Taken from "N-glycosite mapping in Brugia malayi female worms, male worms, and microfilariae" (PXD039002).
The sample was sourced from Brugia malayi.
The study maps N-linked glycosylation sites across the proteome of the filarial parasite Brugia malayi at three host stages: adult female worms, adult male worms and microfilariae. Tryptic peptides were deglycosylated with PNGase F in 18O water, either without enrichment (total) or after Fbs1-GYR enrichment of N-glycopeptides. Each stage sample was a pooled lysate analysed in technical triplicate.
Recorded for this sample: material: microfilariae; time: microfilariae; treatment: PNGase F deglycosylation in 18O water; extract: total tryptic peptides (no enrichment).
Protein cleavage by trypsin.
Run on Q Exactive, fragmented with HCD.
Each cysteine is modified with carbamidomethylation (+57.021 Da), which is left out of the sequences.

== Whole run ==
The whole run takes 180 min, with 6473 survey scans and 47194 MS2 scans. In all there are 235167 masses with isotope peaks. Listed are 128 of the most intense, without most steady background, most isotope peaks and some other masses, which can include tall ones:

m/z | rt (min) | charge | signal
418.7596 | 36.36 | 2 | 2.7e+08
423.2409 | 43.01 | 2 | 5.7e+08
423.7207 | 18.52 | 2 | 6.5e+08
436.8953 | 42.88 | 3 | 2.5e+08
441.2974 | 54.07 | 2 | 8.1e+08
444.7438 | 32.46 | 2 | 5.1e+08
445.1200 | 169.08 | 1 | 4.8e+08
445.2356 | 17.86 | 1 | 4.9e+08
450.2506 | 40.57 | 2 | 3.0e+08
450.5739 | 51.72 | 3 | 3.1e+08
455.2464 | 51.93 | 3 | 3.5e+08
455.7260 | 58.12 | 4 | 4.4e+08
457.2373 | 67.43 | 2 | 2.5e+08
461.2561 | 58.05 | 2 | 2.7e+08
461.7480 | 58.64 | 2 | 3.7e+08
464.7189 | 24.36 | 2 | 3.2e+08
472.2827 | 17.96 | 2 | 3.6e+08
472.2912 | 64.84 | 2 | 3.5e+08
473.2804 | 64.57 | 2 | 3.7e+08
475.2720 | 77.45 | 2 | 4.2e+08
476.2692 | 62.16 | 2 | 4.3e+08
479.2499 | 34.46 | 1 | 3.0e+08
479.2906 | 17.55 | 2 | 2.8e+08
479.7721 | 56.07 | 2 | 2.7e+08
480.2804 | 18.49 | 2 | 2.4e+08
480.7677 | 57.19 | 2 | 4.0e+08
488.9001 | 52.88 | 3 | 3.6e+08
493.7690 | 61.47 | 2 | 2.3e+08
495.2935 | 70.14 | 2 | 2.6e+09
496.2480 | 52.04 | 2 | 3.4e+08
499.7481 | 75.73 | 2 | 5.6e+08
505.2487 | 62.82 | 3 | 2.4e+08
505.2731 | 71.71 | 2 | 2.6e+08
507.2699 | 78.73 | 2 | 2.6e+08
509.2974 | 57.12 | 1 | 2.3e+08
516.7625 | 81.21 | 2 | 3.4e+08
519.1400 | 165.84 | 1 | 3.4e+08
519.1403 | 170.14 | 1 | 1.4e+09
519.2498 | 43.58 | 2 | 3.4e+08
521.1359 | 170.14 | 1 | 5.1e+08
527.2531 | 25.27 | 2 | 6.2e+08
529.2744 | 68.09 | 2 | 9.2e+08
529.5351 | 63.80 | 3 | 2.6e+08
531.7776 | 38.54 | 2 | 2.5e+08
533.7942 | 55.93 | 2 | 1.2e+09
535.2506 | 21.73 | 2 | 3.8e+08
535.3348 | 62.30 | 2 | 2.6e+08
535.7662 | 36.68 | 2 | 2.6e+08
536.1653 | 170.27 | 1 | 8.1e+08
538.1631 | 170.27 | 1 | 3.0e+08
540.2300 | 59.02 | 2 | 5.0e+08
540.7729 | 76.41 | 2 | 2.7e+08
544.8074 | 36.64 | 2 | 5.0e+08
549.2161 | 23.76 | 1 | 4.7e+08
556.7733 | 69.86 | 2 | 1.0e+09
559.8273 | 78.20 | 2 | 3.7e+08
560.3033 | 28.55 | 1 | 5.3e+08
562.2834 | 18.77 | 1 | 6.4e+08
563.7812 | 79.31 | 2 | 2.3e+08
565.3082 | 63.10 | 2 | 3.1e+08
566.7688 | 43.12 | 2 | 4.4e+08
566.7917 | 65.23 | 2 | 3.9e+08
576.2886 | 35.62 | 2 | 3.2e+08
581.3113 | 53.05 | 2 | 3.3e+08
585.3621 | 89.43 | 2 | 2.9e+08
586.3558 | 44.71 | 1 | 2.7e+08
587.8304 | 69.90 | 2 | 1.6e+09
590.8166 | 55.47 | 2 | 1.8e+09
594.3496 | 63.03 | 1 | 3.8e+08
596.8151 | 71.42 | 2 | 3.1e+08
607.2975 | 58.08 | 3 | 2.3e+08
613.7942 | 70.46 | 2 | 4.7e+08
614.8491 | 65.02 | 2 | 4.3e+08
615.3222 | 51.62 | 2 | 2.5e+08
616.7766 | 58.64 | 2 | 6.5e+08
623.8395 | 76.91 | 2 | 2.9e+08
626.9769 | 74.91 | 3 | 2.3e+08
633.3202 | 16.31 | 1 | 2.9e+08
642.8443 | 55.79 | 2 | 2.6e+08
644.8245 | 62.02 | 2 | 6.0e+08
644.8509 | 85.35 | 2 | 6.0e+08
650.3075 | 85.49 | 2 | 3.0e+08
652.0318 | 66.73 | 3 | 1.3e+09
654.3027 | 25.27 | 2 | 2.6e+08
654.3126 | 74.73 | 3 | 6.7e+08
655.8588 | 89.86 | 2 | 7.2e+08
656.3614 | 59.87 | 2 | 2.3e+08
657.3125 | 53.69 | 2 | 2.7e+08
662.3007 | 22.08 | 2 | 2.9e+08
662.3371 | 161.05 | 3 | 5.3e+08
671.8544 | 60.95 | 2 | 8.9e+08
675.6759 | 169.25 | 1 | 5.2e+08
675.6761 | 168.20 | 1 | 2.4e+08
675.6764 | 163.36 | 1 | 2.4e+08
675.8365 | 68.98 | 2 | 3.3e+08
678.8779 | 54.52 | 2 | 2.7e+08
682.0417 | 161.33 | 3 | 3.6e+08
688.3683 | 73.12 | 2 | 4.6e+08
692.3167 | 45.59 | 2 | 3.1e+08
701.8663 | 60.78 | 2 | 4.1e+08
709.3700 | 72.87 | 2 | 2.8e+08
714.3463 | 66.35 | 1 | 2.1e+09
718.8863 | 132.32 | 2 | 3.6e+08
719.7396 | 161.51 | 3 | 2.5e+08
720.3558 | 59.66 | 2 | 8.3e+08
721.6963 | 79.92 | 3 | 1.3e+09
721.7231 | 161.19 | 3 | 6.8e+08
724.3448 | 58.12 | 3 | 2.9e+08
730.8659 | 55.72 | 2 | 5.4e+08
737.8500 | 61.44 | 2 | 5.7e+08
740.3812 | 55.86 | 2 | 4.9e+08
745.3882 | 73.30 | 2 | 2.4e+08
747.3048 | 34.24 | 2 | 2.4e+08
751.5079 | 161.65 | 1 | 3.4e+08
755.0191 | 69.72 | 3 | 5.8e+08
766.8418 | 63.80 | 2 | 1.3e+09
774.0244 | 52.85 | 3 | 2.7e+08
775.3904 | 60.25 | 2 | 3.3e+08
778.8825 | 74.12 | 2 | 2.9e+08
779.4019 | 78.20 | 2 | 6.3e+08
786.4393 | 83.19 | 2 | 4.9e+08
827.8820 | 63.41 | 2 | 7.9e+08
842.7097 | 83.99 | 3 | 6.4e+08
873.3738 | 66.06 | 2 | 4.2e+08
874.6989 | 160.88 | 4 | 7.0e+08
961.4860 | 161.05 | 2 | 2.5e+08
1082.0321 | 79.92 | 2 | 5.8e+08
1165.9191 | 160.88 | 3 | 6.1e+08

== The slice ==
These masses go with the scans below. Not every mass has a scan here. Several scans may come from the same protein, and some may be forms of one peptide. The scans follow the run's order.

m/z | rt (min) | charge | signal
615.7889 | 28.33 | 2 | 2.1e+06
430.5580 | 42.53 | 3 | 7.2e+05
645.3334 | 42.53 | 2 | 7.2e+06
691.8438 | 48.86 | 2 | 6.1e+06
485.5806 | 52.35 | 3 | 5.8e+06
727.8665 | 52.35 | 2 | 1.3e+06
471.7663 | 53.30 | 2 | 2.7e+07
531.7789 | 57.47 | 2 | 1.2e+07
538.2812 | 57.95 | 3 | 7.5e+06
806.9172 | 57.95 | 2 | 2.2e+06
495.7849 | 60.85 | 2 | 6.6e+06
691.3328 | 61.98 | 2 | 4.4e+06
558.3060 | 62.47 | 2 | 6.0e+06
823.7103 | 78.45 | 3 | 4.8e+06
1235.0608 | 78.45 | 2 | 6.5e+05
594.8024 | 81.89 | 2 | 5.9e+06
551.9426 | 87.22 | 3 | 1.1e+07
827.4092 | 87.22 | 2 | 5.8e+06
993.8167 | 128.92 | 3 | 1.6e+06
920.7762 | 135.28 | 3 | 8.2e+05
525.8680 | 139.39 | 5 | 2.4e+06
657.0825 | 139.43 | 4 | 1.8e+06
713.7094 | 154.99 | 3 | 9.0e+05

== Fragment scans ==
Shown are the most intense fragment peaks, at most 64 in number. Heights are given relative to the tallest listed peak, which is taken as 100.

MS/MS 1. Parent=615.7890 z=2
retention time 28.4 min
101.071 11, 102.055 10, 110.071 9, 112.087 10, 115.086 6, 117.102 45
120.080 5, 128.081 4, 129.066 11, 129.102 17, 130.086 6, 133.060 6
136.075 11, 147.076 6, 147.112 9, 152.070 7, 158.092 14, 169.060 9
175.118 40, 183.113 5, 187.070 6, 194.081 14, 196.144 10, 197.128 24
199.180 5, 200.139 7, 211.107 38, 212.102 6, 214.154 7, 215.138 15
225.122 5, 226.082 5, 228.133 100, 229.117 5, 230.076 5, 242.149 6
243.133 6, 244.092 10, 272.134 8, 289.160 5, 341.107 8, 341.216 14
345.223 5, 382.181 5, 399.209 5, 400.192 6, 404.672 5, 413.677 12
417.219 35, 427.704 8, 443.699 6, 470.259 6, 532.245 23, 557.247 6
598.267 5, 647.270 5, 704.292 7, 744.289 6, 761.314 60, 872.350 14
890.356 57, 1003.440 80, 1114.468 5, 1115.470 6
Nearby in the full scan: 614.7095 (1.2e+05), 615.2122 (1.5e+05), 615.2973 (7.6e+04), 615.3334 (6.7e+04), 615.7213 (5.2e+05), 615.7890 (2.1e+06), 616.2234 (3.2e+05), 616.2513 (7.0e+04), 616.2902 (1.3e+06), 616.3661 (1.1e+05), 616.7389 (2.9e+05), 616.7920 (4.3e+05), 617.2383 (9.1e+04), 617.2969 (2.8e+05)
Assigned peaks: 175.118 [y1 +R] | 289.160 [y2 +N] | 417.219 [y3 +Q] | 532.245 [y4 +D] | 647.270 [y5 +D] | 704.292 [y6 +G] | 761.314 [y7 +G] | 890.356 [y8 +E] | 1003.440 [y9 +I] | 228.133 [b2 +VQ] | 341.216 [b3 +I] | 470.259 [b4 +E] | 158.092 [y1-NH3] | 272.134 [y2-NH3] | 399.209 [y3-H2O] | 400.192 [y3-NH3] | 744.289 [y7-NH3] | 872.350 [y8-H2O] | 1114.468 [y10-NH3] | 557.247 [y10-H2O++] | 211.107 [b2-NH3] | 200.139 [a2] | 169.060 [internal-EG-H2O] | 187.070 [internal-EG] | 214.154 [internal-QI-CO] | 215.138 [internal-IE-CO] | 225.122 [internal-IE-H2O] | 230.076 [internal-GGD] | 242.149 [internal-QI] | 243.133 [internal-IE] | 244.092 [internal-DQ] | 101.071 [Imm-Q] | 102.055 [Imm-E] | 112.087 [Imm-R-NH3] | 1115.470 [y10-NH3 iso1]
Shortlist:
1. VQIEGGDDQNR, probability 99%
Protein: Bm9249 (Bm9249, A0A0H5SI32)

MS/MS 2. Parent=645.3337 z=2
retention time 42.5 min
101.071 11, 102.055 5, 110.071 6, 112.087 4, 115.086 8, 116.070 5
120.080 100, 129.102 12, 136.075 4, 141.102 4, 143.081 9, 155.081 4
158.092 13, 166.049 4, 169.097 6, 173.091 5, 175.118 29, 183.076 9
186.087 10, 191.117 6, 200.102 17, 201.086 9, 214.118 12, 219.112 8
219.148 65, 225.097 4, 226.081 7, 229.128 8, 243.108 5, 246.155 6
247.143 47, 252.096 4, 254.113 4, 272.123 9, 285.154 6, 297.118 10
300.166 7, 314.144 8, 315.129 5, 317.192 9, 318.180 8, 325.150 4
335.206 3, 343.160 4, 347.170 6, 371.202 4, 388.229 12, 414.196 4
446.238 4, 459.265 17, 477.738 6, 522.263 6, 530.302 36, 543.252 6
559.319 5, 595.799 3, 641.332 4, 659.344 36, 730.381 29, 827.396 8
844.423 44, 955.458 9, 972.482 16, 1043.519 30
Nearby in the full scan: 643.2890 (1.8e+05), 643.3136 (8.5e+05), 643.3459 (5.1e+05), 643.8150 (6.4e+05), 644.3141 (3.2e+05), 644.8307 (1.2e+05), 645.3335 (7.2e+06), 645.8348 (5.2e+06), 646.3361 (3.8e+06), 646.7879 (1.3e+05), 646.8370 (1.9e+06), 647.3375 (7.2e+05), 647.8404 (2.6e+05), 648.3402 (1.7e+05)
Assigned peaks: 175.118 [y1 +R] | 246.155 [y2 +A] | 317.192 [y3 +A] | 388.229 [y4 +A] | 459.265 [y5 +A] | 530.302 [y6 +A] | 659.344 [y7 +E] | 730.381 [y8 +A] | 844.423 [y9 +N] | 972.482 [y10 +Q] | 1043.519 [y11 +A] | 522.263 [y11++] | 595.799 [y12++ +F] | 247.143 [b2 +VF] | 318.180 [b3 +A] | 446.238 [b4 +Q] | 158.092 [y1-NH3] | 229.128 [y2-NH3] | 371.202 [y4-NH3] | 641.332 [y7-H2O] | 827.396 [y9-NH3] | 477.738 [y10-H2O++] | 300.166 [b3-H2O] | 543.252 [b5-NH3] | 955.458 [b10-H2O] | 219.148 [a2] | 115.086 [internal-AA-CO] | 143.081 [internal-AA] | 173.091 [internal-AE-CO] | 183.076 [internal-AE-H2O] | 186.087 [internal-NA] | 191.117 [internal-FA-CO] | 200.102 [internal-AQ] | 201.086 [internal-AE] | 214.118 [internal-AAA] | 219.112 [internal-FA] | 243.108 [internal-QN] | 254.113 [internal-AEA-H2O] | 272.123 [internal-AEA] | 285.154 [internal-AAAA] | 297.118 [internal-NAE-H2O] | 314.144 [internal-AQN] | 315.129 [internal-NAE] | 343.160 [internal-AEAA] | 347.170 [internal-FAQ] | 101.071 [Imm-Q] | 102.055 [Imm-E] | 112.087 [Imm-R-NH3] | 120.080 [Imm-F]
Shortlist:
1. VFAQNAEAAAAAR, probability 99%
Protein: Bm9249 (Bm9249, A0A0H5SI32)

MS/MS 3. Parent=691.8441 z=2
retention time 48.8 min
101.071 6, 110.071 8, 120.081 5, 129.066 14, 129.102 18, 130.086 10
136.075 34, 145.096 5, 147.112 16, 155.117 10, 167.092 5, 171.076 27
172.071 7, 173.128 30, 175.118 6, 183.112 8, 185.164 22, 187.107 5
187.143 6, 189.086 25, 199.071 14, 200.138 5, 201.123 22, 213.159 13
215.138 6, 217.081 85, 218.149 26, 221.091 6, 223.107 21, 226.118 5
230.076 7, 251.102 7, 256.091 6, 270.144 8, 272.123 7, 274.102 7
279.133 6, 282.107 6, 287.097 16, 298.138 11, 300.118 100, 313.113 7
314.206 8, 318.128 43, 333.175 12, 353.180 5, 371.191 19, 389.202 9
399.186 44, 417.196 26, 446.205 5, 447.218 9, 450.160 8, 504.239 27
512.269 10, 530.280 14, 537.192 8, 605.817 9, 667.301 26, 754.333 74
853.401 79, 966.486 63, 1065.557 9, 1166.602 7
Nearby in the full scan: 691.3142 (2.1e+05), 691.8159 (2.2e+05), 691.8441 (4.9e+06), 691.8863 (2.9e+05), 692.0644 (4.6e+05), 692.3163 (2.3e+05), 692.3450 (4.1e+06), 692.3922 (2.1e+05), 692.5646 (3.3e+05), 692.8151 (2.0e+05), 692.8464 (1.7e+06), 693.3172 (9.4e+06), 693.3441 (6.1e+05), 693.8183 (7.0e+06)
Assigned peaks: 147.112 [y1 +K] | 218.149 [y2 +A] | 333.175 [y3 +D] | 447.218 [y4 +N] | 504.239 [y5 +G] | 667.301 [y6 +Y] | 754.333 [y7 +S] | 853.401 [y8 +V] | 966.486 [y9 +I] | 1065.557 [y10 +V] | 1166.602 [y11 +T] | 217.081 [b2 +TD] | 318.128 [b3 +T] | 417.196 [b4 +V] | 530.280 [b5 +I] | 129.102 [y1-H2O] | 130.086 [y1-NH3] | 200.138 [y2-H2O] | 201.123 [y2-NH3] | 199.071 [b2-H2O] | 300.118 [b3-H2O] | 399.186 [b4-H2O] | 512.269 [b5-H2O] | 189.086 [a2] | 389.202 [a4] | 172.071 [internal-GN] | 185.164 [internal-VI-CO] | 187.107 [internal-VS] | 213.159 [internal-VI] | 221.091 [internal-YG] | 223.107 [internal-SY-CO] | 230.076 [internal-ND] | 251.102 [internal-SY] | 287.097 [internal-GND] | 314.206 [internal-TVI] | 450.160 [internal-YGND] | 136.075 [Imm-Y]
Shortlist:
1. TDTVIVSYGNDAK, probability 99%
Protein: Bm9249 (Bm9249, A0A0H5SI32)

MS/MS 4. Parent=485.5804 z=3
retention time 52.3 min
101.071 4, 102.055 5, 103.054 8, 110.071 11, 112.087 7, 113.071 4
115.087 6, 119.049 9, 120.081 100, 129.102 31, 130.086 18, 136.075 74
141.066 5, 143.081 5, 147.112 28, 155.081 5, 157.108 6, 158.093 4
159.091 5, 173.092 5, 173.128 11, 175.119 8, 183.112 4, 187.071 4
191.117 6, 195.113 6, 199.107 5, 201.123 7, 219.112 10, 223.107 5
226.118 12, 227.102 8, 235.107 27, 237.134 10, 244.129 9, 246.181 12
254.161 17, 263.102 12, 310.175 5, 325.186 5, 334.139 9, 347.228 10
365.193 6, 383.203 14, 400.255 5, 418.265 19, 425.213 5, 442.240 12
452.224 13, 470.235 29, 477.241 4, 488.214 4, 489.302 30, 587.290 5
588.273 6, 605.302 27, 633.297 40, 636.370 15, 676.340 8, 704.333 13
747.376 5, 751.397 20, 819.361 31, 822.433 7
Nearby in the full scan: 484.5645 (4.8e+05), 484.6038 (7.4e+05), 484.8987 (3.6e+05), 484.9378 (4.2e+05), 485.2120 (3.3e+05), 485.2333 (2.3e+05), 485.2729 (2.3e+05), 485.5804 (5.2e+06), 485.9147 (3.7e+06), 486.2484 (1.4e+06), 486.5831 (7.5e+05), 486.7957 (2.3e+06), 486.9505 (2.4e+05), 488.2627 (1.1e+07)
Assigned peaks: 147.112 [y1 +K] | 246.181 [y2 +V] | 347.228 [y3 +T] | 418.265 [y4 +A] | 489.302 [y5 +A] | 636.370 [y6 +F] | 751.397 [y7 +D] | 822.433 [y8 +A] | 254.161 [b2 +RP] | 383.203 [b3 +E] | 470.235 [b4 +S] | 633.297 [b5 +Y] | 704.333 [b6 +A] | 819.361 [b7 +D] | 129.102 [y1-H2O] | 130.086 [y1-NH3] | 400.255 [y4-H2O] | 201.123 [y4-NH3++] | 310.175 [y6-NH3++] | 237.134 [b2-NH3] | 365.193 [b3-H2O] | 452.224 [b4-H2O] | 442.240 [a4] | 605.302 [a5] | 676.340 [a6] | 115.087 [internal-AA-CO] | 143.081 [internal-AA] | 155.081 [internal-AT-H2O] | 173.092 [internal-AT] | 187.071 [internal-AD] | 191.117 [internal-FA-CO] | 199.107 [internal-PE-CO] | 219.112 [internal-FA] | 226.118 [internal-AAT-H2O] | 227.102 [internal-PE] | 235.107 [internal-YA] | 244.129 [internal-AAT] | 263.102 [internal-DF] | 334.139 [internal-ADF] | 102.055 [Imm-E] | 112.087 [Imm-R-NH3] | 120.081 [Imm-F] | 136.075 [Imm-Y]
Shortlist:
1. RPESYADFAATVK, probability 99%
Protein: Bm9249 (Bm9249, A0A0H5SI32)

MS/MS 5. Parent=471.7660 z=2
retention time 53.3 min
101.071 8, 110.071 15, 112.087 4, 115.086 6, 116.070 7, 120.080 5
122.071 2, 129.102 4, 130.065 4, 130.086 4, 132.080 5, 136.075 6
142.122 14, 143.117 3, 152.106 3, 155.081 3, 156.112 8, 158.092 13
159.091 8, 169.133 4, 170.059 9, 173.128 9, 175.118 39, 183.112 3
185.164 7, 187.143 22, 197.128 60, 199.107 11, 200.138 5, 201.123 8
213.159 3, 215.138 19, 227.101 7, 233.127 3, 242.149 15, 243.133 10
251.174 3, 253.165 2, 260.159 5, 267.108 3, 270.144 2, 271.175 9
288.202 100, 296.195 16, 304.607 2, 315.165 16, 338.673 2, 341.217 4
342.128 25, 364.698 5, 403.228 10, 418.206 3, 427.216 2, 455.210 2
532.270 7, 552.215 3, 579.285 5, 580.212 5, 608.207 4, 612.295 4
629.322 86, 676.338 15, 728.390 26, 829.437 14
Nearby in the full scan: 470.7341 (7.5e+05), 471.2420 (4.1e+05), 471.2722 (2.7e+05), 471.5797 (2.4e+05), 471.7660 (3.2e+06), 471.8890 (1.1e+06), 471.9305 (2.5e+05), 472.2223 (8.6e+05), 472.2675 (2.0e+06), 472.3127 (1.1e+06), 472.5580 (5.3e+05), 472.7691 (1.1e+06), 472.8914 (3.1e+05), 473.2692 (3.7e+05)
Assigned peaks: 175.118 [y1 +R] | 288.202 [y2 +L] | 403.228 [y3 +D] | 532.270 [y4 +E] | 629.322 [y5 +P] | 315.165 [y5++] | 728.390 [y6 +V] | 364.698 [y6++] | 829.437 [y7 +T] | 215.138 [b2 +IT] | 158.092 [y1-NH3] | 271.175 [y2-NH3] | 612.295 [y5-NH3] | 197.128 [b2-H2O] | 296.195 [b3-H2O] | 187.143 [a2] | 173.128 [internal-TV-CO] | 183.112 [internal-TV-H2O] | 199.107 [internal-PE-CO] | 201.123 [internal-TV] | 227.101 [internal-PE] | 342.128 [internal-PED] | 427.216 [internal-TVPE] | 455.210 [internal-PEDL] | 112.087 [Imm-R-NH3]
Shortlist:
1. ITVPEDLR, probability 99%
Protein: Bm9249 (Bm9249, A0A0H5SI32)

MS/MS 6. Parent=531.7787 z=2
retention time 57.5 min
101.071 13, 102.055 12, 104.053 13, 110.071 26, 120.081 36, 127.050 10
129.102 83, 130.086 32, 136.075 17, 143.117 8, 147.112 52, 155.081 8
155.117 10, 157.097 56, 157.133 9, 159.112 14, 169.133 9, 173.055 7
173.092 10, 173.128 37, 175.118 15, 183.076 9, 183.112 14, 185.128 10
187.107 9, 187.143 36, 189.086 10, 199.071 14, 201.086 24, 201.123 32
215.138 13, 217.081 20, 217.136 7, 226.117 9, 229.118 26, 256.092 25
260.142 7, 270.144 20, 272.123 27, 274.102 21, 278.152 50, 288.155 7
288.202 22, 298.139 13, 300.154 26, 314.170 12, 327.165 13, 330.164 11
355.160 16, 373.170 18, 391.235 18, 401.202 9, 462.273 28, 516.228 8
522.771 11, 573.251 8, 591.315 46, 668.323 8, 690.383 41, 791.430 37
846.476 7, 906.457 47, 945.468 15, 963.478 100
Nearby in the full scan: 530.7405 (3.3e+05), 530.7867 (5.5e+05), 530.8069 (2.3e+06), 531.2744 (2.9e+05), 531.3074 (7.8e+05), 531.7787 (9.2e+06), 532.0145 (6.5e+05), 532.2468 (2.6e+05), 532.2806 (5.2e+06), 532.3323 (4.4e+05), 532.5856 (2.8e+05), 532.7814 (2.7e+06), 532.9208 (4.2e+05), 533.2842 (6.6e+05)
Assigned peaks: 147.112 [y1 +K] | 278.152 [y2 +M] | 391.235 [y3 +L] | 462.273 [y4 +A] | 591.315 [y5 +E] | 690.383 [y6 +V] | 791.430 [y7 +T] | 906.457 [y8 +D] | 963.478 [y9 +G] | 157.097 [b2 +VG] | 272.123 [b3 +D] | 373.170 [b4 +T] | 130.086 [y1-NH3] | 260.142 [y2-H2O] | 945.468 [y9-H2O] | 355.160 [b4-H2O] | 129.102 [a2] | 522.771 [precursor-H2O++] | 157.133 [internal-AL-CO] | 173.055 [internal-GD] | 173.092 [internal-EA-CO] | 173.128 [internal-TV-CO] | 183.076 [internal-EA-H2O] | 183.112 [internal-TV-H2O] | 185.128 [internal-AL] | 189.086 [internal-DT-CO] | 199.071 [internal-DT-H2O] | 201.086 [internal-EA] | 201.123 [internal-TV] | 217.081 [internal-DT] | 229.118 [internal-VE] | 256.092 [internal-GDT-H2O] | 274.102 [internal-GDT] | 300.154 [internal-VEA] | 314.170 [internal-EAL] | 330.164 [internal-TVE] | 401.202 [internal-TVEA] | 102.055 [Imm-E] | 104.053 [Imm-M]
Shortlist:
1. VGDTVEALMK, probability 99%
Protein: Bm9249 (Bm9249, A0A0H5SI32)

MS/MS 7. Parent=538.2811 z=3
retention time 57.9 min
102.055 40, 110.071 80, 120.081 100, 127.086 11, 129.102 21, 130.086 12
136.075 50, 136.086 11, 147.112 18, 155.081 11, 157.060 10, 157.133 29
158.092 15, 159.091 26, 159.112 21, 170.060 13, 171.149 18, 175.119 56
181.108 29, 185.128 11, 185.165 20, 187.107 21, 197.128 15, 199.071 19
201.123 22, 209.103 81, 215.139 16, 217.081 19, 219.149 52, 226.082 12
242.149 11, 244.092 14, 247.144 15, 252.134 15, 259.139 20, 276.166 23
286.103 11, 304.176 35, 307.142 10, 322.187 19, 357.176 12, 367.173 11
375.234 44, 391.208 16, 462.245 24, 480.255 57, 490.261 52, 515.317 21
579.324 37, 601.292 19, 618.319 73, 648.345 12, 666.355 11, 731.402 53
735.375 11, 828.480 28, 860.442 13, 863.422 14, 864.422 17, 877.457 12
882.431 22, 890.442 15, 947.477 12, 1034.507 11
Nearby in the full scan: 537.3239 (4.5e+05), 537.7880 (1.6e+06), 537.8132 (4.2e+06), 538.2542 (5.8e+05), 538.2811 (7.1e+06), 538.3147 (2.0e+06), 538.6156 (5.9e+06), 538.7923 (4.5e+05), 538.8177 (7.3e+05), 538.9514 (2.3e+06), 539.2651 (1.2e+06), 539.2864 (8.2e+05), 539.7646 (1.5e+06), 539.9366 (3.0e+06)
Assigned peaks: 175.119 [y1 +R] | 276.166 [y2 +T] | 375.234 [y3 +V] | 490.261 [y4 +D] | 618.319 [y5 +Q] | 731.402 [y6 +L] | 860.442 [y7 +E] | 947.477 [y8 +S] | 1034.507 [y9 +S] | 209.103 [b2 +HA] | 322.187 [b3 +I] | 480.255 [b5 +SA] | 579.324 [b6 +V] | 666.355 [b7 +S] | 882.431 [b9 +SE] | 158.092 [y1-NH3] | 259.139 [y2-NH3] | 601.292 [y5-NH3] | 304.176 [b3-H2O] | 391.208 [b4-H2O] | 462.245 [b5-H2O] | 648.345 [b7-H2O] | 735.375 [b8-H2O] | 864.422 [b9-H2O] | 181.108 [a2] | 157.133 [internal-AI-CO] | 159.112 [internal-VS-CO] | 185.128 [internal-AI] | 187.107 [internal-VS] | 199.071 [internal-SE-H2O] | 201.123 [internal-IS] | 217.081 [internal-SE] | 242.149 [internal-LQ] | 244.092 [internal-QD] | 357.176 [internal-LQD] | 102.055 [Imm-E] | 110.071 [Imm-H]
Shortlist:
1. HAISAVSSELQDVTR, probability 99%
Protein: BMA-SEC-22 (bma-sec-22, A0A0I9N445)

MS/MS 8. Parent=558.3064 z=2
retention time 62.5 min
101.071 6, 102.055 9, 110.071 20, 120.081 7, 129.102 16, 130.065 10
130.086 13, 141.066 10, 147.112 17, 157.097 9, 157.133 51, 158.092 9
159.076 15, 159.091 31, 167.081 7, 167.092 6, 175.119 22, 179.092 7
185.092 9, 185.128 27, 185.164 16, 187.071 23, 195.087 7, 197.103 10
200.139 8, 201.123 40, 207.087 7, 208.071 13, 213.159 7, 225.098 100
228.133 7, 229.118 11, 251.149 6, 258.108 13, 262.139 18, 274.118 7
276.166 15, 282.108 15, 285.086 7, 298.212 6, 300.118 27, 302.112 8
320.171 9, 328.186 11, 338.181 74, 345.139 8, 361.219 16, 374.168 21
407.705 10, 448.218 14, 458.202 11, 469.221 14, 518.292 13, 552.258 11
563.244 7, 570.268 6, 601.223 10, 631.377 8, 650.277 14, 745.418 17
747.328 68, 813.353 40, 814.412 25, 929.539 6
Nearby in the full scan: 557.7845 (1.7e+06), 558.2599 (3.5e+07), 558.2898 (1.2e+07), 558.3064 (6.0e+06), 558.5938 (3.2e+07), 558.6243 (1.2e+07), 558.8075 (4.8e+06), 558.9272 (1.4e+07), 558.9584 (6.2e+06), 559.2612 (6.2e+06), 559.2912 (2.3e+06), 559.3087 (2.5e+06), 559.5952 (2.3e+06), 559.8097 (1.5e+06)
Assigned peaks: 175.119 [y1 +R] | 276.166 [y2 +T] | 518.292 [y4 +LE] | 631.377 [y5 +I] | 745.418 [y6 +N] | 929.539 [y8 +AL] | 187.071 [b2 +GE] | 258.108 [b3 +A] | 158.092 [y1-NH3] | 159.076 [a2] | 102.055 [Imm-E]
Shortlist:
1. GEALNILETR, probability 90%
Protein: BMA-SEC-22 (bma-sec-22, A0A0I9N445)
Likely co-fragmented peptide: SHLMTQDIPSDWDK [z=3] - 147.112 [y1] | 225.098 [b2] | 262.139 [y2] | 338.181 [b3] | 448.218 [y3] | 469.221 [b4] | 563.244 [y4] | 570.268 [b5] | 650.277 [y5] | 747.328 [y6] | 813.353 [b7]

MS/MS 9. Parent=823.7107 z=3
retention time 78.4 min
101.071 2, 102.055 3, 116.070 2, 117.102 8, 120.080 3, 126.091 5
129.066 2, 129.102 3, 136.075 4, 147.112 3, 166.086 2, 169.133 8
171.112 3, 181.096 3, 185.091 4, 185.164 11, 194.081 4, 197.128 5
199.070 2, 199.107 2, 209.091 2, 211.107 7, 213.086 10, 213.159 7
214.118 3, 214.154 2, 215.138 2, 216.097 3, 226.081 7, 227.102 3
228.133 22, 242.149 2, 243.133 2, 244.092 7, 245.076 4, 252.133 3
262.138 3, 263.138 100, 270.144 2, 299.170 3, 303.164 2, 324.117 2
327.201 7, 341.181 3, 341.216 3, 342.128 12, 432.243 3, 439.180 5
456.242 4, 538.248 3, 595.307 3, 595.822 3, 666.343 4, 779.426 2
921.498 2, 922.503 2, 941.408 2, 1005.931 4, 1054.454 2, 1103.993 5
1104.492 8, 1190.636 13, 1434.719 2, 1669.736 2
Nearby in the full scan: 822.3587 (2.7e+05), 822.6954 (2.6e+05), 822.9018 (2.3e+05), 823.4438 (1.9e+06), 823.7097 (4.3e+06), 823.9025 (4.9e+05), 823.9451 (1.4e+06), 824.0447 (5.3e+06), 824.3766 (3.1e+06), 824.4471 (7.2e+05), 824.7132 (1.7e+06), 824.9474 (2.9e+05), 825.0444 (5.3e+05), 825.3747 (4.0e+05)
Assigned peaks: 166.086 [y1 +F] | 263.138 [y2 +P] | 228.133 [b2 +VQ] | 341.216 [b3 +I] | 1669.736 [b15] | 941.408 [b17++ +PD] | 1005.931 [b18++ +E] | 1054.454 [b19++ +P] | 1103.993 [b20++ +V] | 211.107 [b2-NH3] | 169.133 [internal-PV-CO] | 185.091 [internal-PD-CO] | 197.128 [internal-PV] | 199.107 [internal-EP-CO] | 209.091 [internal-EP-H2O] | 213.086 [internal-PD] | 214.154 [internal-QI-CO] | 215.138 [internal-IE-CO] | 216.097 [internal-DQ-CO] | 227.102 [internal-EP] | 242.149 [internal-QI] | 243.133 [internal-IE] | 244.092 [internal-DQ] | 245.076 [internal-DE] | 324.117 [internal-PDE-H2O] | 342.128 [internal-PDE] | 439.180 [internal-PDEP] | 538.248 [internal-PDEPV] | 101.071 [Imm-Q] | 102.055 [Imm-E] | 120.080 [Imm-F] | 1104.492 [b20++ iso1]
Shortlist:
1. VQIEGGDDQNRVDENPDEPVPF, probability 90%
Protein: Bm9249 (Bm9249, A0A0H5SI32)

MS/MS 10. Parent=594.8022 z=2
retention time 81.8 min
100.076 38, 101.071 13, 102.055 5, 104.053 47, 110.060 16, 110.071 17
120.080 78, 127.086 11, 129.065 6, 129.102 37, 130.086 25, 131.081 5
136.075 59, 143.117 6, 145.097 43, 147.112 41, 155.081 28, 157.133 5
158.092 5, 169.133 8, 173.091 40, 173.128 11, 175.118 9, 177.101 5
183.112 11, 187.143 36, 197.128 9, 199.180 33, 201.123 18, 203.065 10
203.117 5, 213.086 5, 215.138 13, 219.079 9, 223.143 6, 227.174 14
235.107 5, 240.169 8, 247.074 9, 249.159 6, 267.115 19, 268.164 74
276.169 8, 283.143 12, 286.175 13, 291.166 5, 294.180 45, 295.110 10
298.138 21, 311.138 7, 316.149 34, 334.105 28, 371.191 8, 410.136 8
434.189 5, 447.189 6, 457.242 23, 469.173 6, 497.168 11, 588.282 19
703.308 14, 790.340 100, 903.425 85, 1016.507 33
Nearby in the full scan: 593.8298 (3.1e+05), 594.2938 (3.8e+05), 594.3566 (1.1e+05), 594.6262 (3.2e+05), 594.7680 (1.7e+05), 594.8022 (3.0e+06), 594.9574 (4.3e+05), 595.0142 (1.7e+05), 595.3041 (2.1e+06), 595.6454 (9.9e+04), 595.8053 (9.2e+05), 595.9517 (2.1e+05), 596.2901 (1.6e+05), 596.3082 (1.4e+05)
Assigned peaks: 147.112 [y1 +K] | 294.180 [y2 +F] | 457.242 [y3 +Y] | 588.282 [y4 +M] | 703.308 [y5 +D] | 790.340 [y6 +S] | 903.425 [y7 +L] | 1016.507 [y8 +I] | 173.091 [b2 +AT] | 286.175 [b3 +I] | 129.102 [y1-H2O] | 130.086 [y1-NH3] | 276.169 [y2-H2O] | 155.081 [b2-H2O] | 268.164 [b3-H2O] | 145.097 [a2] | 173.128 [internal-LS-CO] | 183.112 [internal-LS-H2O] | 187.143 [internal-TI-CO] | 197.128 [internal-TI-H2O] | 199.180 [internal-IL-CO] | 201.123 [internal-LS] | 203.065 [internal-SD] | 215.138 [internal-TI] | 219.079 [internal-DM-CO] | 227.174 [internal-IL] | 247.074 [internal-DM] | 267.115 [internal-MY-CO] | 283.143 [internal-YF-CO] | 295.110 [internal-MY] | 298.138 [internal-LSD-H2O] | 311.138 [internal-YF] | 316.149 [internal-LSD] | 334.105 [internal-SDM] | 410.136 [internal-DMY] | 447.189 [internal-LSDM] | 497.168 [internal-SDMY] | 104.053 [Imm-M] | 120.080 [Imm-F] | 136.075 [Imm-Y]
Shortlist:
1. ATILSDMYFK, probability 99%
Protein: Bm9249 (Bm9249, A0A0H5SI32)

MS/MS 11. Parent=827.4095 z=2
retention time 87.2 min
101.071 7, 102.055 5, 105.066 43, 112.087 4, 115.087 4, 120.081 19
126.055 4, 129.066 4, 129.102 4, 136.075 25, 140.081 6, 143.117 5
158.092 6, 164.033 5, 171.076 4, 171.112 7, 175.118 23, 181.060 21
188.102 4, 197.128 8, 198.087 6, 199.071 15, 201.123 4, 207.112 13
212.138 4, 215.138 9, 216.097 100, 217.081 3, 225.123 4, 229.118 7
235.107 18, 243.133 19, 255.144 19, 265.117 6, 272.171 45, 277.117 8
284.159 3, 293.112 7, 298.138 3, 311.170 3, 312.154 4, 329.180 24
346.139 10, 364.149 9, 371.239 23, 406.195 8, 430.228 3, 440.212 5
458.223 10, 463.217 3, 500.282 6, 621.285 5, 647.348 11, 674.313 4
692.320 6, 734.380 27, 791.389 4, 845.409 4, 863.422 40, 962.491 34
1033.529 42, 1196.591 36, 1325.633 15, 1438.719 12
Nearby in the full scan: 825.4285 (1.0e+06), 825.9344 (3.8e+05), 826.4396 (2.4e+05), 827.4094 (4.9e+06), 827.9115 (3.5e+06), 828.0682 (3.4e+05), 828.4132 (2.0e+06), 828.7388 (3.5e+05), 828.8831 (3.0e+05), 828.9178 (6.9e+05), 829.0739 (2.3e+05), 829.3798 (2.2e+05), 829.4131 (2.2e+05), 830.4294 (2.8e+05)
Assigned peaks: 175.118 [y1 +R] | 272.171 [y2 +P] | 371.239 [y3 +V] | 500.282 [y4 +E] | 647.348 [y5 +F] | 734.380 [y6 +S] | 863.422 [y7 +E] | 962.491 [y8 +V] | 1033.529 [y9 +A] | 1196.591 [y10 +Y] | 1325.633 [y11 +E] | 1438.719 [y12 +L] | 216.097 [b2 +SQ] | 329.180 [b3 +L] | 458.223 [b4 +E] | 621.285 [b5 +Y] | 692.320 [b6 +A] | 791.389 [b7 +V] | 158.092 [y1-NH3] | 255.144 [y2-NH3] | 845.409 [y7-H2O] | 198.087 [b2-H2O] | 199.071 [b2-NH3] | 311.170 [b3-H2O] | 312.154 [b3-NH3] | 440.212 [b4-H2O] | 674.313 [b6-H2O] | 188.102 [a2] | 430.228 [a4] | 143.117 [internal-AV-CO] | 171.112 [internal-AV] | 197.128 [internal-VP] | 201.123 [internal-VE-CO] | 207.112 [internal-YA-CO] | 215.138 [internal-LE-CO] | 217.081 [internal-ES] | 225.123 [internal-LE-H2O] | 229.118 [internal-VE] | 235.107 [internal-YA] | 243.133 [internal-LE] | 265.117 [internal-EY-CO] | 277.117 [internal-FE] | 293.112 [internal-EY] | 346.139 [internal-EYA-H2O] | 364.149 [internal-EYA] | 406.195 [internal-LEY] | 463.217 [internal-EYAV] | 101.071 [Imm-Q] | 102.055 [Imm-E] | 112.087 [Imm-R-NH3] | 120.081 [Imm-F] | 136.075 [Imm-Y]
Shortlist:
1. SQLEYAVESFEVPR, probability 99%
Protein: Bm9249 (Bm9249, A0A0H5SI32)

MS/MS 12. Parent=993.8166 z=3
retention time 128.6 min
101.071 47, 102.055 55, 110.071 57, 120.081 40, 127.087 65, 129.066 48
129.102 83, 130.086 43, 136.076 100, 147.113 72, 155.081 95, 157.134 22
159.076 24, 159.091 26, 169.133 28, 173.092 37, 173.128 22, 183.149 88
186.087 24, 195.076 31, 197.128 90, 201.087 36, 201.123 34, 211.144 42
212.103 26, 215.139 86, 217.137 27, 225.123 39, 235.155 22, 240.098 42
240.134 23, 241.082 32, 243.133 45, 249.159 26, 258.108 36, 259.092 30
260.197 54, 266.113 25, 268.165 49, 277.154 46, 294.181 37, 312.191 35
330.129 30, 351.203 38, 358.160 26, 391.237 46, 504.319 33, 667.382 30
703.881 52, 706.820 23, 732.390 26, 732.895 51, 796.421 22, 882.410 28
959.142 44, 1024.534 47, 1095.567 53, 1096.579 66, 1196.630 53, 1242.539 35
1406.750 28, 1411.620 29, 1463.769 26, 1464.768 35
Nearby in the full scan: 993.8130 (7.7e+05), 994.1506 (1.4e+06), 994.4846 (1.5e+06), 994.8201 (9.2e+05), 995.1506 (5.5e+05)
Assigned peaks: -
Shortlist: no reliable match

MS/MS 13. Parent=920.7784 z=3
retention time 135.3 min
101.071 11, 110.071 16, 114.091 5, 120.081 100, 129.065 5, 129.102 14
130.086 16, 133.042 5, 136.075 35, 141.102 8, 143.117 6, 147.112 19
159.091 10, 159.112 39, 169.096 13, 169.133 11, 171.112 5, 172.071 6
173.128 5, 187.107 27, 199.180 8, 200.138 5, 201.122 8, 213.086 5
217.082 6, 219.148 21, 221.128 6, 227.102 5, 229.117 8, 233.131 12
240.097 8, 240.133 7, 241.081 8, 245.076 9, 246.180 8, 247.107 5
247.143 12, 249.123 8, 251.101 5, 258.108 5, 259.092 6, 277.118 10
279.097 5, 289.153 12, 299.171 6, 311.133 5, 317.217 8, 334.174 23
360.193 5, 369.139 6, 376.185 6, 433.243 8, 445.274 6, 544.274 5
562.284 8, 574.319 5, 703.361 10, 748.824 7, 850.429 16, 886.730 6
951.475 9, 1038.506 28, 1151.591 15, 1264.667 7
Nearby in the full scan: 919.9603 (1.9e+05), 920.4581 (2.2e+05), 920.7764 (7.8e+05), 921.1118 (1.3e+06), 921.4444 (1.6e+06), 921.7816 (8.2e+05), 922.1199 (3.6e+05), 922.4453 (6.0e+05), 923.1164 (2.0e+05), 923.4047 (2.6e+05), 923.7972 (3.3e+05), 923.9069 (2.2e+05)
Assigned peaks: 147.112 [y1 +K] | 246.180 [y2 +V] | 317.217 [y3 +A] | 159.112 [y3++] | 445.274 [y4 +Q] | 574.319 [y5 +E] | 703.361 [y6 +E] | 850.429 [y7 +F] | 951.475 [y8 +T] | 1038.506 [y9 +S] | 1151.591 [y10 +L] | 1264.667 [y11 +L] | 187.107 [b2 +SV] | 334.174 [b3 +F] | 433.243 [b4 +V] | 562.284 [b5 +E] | 129.102 [y1-H2O] | 130.086 [y1-NH3] | 169.096 [b2-H2O] | 544.274 [b5-H2O] | 143.117 [internal-AV-CO] | 171.112 [internal-AV] | 172.071 [internal-NG] | 173.128 [internal-LS-CO] | 201.122 [internal-LS] | 217.082 [internal-DE-CO] | 219.148 [internal-VF-CO] | 221.128 [internal-TF-CO] | 229.117 [internal-VE] | 240.097 [internal-EQ-H2O] | 241.081 [internal-EE-H2O] | 245.076 [internal-DE] | 247.143 [internal-VF] | 249.123 [internal-TF] | 251.101 [internal-YD-CO] | 258.108 [internal-EQ] | 259.092 [internal-EE] | 277.118 [internal-FE] | 279.097 [internal-YD] | 299.171 [internal-QAV] | 376.185 [internal-FVE] | 101.071 [Imm-Q] | 120.081 [Imm-F] | 136.075 [Imm-Y]
Shortlist:
1. SVFVEYDEENGNLLLSTFEEQAVK, probability 99%
Protein: Bm9249 (Bm9249, A0A0H5SI32)

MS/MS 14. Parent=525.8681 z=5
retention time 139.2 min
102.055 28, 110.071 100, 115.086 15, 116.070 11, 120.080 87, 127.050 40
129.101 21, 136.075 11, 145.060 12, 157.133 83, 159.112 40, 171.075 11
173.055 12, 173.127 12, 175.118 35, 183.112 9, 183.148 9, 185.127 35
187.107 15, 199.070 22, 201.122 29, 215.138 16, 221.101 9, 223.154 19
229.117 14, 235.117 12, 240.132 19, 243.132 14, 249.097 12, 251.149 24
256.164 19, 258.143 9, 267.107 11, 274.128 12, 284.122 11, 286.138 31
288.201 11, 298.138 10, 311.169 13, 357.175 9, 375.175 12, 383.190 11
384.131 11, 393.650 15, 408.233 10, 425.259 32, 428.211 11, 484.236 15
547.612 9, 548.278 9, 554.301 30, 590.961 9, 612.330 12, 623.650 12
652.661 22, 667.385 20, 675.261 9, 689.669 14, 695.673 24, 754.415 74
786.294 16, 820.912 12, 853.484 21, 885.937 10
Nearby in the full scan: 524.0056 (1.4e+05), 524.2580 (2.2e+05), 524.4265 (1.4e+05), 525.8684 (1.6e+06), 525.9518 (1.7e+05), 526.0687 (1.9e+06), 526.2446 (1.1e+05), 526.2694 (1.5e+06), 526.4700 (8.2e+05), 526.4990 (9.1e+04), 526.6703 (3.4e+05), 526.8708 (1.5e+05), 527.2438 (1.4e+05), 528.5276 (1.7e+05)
Assigned peaks: 175.118 [y1 +R] | 288.201 [y2 +I] | 425.259 [y3 +H] | 554.301 [y4 +E] | 667.385 [y5 +L] | 754.415 [y6 +S] | 853.484 [y7 +V] | 820.912 [y14++] | 547.612 [y14+++] | 623.650 [y16+++ +VE] | 652.661 [y17+++ +S] | 695.673 [y18+++ +E] | 173.055 [b2 +GD] | 286.138 [b3 +L] | 357.175 [b4 +A] | 428.211 [b5 +A] | 408.233 [y3-NH3] | 145.060 [a2] | 258.143 [a3] | 256.164 [internal-LAA] | 284.122 [internal-EGP] | 383.190 [internal-VEGP] | 384.131 [internal-HMD] | 102.055 [Imm-E] | 110.071 [Imm-H]
Shortlist:
1. GDLAAIESVEGPHHMDIVSLEHIR, probability 99%
Protein: Bm9249 (Bm9249, A0A0H5SI32)

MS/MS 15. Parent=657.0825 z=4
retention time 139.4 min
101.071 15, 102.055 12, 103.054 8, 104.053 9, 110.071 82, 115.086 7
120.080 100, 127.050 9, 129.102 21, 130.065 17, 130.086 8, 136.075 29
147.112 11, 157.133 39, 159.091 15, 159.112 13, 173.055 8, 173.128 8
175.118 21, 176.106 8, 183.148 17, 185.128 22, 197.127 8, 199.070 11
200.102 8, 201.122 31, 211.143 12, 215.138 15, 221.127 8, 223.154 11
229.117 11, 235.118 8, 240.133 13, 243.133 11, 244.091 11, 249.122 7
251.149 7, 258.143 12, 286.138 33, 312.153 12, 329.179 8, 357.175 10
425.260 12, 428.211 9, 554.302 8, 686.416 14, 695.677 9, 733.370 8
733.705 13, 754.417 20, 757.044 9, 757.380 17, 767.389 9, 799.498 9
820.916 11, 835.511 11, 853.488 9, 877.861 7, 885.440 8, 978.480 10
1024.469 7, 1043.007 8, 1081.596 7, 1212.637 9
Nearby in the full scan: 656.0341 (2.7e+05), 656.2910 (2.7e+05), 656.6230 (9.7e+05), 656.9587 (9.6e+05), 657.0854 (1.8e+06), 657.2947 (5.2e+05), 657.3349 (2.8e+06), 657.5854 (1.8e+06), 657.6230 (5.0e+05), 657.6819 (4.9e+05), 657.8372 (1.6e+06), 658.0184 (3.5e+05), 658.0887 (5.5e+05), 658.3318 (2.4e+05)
The same neutral mass as scan 14, in a different charge state and at about the same time. The peaks in common include scan 14's b5, y1, y3, y4, y6, y7, y14++ and y18+++.
Assigned peaks: 175.118 [y1 +R] | 425.260 [y3 +HI] | 554.302 [y4 +E] | 754.417 [y6 +SL] | 853.488 [y7 +V] | 1081.596 [y9 +DI] | 1212.637 [y10 +M] | 820.916 [y14++] | 885.440 [y15++ +E] | 978.480 [y17++ +SV] | 1043.007 [y18++ +E] | 695.677 [y18+++] | 733.370 [y19+++ +I] | 757.044 [y20+++ +A] | 173.055 [b2 +GD] | 286.138 [b3 +L] | 357.175 [b4 +A] | 428.211 [b5 +A] | 258.143 [a3] | 329.179 [a4] | 102.055 [Imm-E] | 104.053 [Imm-M] | 110.071 [Imm-H] | 733.705 [y19+++ iso1] | 757.380 [y20+++ iso1]
Shortlist:
1. GDLAAIESVEGPHHMDIVSLEHIR, probability 99%
Protein: Bm9249 (Bm9249, A0A0H5SI32)

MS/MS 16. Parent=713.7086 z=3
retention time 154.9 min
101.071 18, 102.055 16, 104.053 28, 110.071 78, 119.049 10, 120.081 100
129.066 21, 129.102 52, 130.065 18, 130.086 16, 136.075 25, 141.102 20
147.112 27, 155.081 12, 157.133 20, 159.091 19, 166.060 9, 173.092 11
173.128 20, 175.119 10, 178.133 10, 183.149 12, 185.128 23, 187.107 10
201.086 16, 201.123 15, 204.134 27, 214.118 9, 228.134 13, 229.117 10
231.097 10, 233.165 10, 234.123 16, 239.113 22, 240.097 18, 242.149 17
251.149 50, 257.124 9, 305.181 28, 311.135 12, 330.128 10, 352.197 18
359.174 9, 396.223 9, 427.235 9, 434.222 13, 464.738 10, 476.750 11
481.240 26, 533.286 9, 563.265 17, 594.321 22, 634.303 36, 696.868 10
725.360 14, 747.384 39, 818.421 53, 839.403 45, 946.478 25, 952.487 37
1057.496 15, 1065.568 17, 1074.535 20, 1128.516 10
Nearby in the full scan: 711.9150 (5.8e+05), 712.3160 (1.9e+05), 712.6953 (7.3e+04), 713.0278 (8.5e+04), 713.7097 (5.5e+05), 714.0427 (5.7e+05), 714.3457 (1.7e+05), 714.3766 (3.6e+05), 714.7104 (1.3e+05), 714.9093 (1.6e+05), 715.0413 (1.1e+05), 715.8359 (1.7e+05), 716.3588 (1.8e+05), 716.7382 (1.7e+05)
Assigned peaks: 147.112 [y1 +K] | 204.134 [y2 +G] | 305.181 [y3 +T] | 434.222 [y4 +E] | 563.265 [y5 +E] | 634.303 [y6 +A] | 747.384 [y7 +I] | 818.421 [y8 +A] | 946.478 [y9 +Q] | 1074.535 [y10 +Q] | 251.149 [b2 +LH] | 352.197 [b3 +T] | 481.240 [b4 +E] | 594.321 [b5 +I] | 725.360 [b6 +M] | 839.403 [b7 +N] | 952.487 [b8 +L] | 476.750 [b8++] | 1065.568 [b9 +L] | 533.286 [b9++] | 696.868 [b12++ +QQA] | 129.102 [y1-H2O] | 130.086 [y1-NH3] | 187.107 [y2-NH3] | 464.738 [y9-H2O++] | 157.133 [internal-AI-CO] | 173.092 [internal-AE-CO] | 185.128 [internal-AI] | 201.086 [internal-AE] | 228.134 [internal-NL] | 231.097 [internal-TE] | 239.113 [internal-HT] | 242.149 [internal-LQ] | 257.124 [internal-QQ] | 330.128 [internal-AEE] | 359.174 [internal-IMN] | 101.071 [Imm-Q] | 102.055 [Imm-E] | 104.053 [Imm-M] | 110.071 [Imm-H]
Shortlist:
1. LHTEIMNLLQQAIAEETGK, probability 99%
Protein: Bm10274 (Bm10274, A0A0K0IMP2)

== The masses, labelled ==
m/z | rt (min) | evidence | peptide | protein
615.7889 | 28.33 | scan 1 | VQIEGGDDQNR | Bm9249 (A0A0H5SI32)
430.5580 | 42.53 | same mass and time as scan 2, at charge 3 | VFAQNAEAAAAAR | Bm9249 (A0A0H5SI32)
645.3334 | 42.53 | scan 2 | VFAQNAEAAAAAR | Bm9249 (A0A0H5SI32)
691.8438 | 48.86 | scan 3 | TDTVIVSYGNDAK | Bm9249 (A0A0H5SI32)
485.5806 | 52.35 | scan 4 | RPESYADFAATVK | Bm9249 (A0A0H5SI32)
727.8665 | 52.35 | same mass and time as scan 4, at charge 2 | RPESYADFAATVK | Bm9249 (A0A0H5SI32)
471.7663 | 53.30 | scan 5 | ITVPEDLR | Bm9249 (A0A0H5SI32)
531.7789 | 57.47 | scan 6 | VGDTVEALMK | Bm9249 (A0A0H5SI32)
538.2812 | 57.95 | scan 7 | HAISAVSSELQDVTR | bma-sec-22
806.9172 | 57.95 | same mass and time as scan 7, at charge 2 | HAISAVSSELQDVTR | bma-sec-22
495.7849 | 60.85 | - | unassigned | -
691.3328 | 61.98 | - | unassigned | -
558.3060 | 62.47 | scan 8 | GEALNILETR | bma-sec-22
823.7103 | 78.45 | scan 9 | VQIEGGDDQNRVDENPDEPVPF | Bm9249 (A0A0H5SI32)
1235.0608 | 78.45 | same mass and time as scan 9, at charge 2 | VQIEGGDDQNRVDENPDEPVPF | Bm9249 (A0A0H5SI32)
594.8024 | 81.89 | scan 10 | ATILSDMYFK | Bm9249 (A0A0H5SI32)
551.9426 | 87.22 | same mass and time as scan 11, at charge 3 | SQLEYAVESFEVPR | Bm9249 (A0A0H5SI32)
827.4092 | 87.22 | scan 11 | SQLEYAVESFEVPR | Bm9249 (A0A0H5SI32)
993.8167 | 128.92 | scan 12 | unassigned | -
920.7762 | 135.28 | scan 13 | SVFVEYDEENGNLLLSTFEEQAVK | Bm9249 (A0A0H5SI32)
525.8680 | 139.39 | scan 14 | GDLAAIESVEGPHHMDIVSLEHIR | Bm9249 (A0A0H5SI32)
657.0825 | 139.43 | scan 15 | GDLAAIESVEGPHHMDIVSLEHIR | Bm9249 (A0A0H5SI32)
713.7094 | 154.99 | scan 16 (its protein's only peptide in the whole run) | LHTEIMNLLQQAIAEETGK | Bm10274 (A0A0K0IMP2) (rests on one peptide)

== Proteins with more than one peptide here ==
- Scans 1, 2, 3, 4, 5, 6, 9, 10, 11, 13, 14 and 15: 11 peptides of Bm9249 (Bm9249, A0A0H5SI32). These scans cover residues 22-34, 57-66, 85-108, 127-134, 139-175, 177-186, 265-291 and 317-338 of its 487 residues.
- Scans 7 and 8: 2 peptides of BMA-SEC-22 (bma-sec-22, A0A0I9N445). These scans cover residues 164-178 and 191-200 of its 246 residues.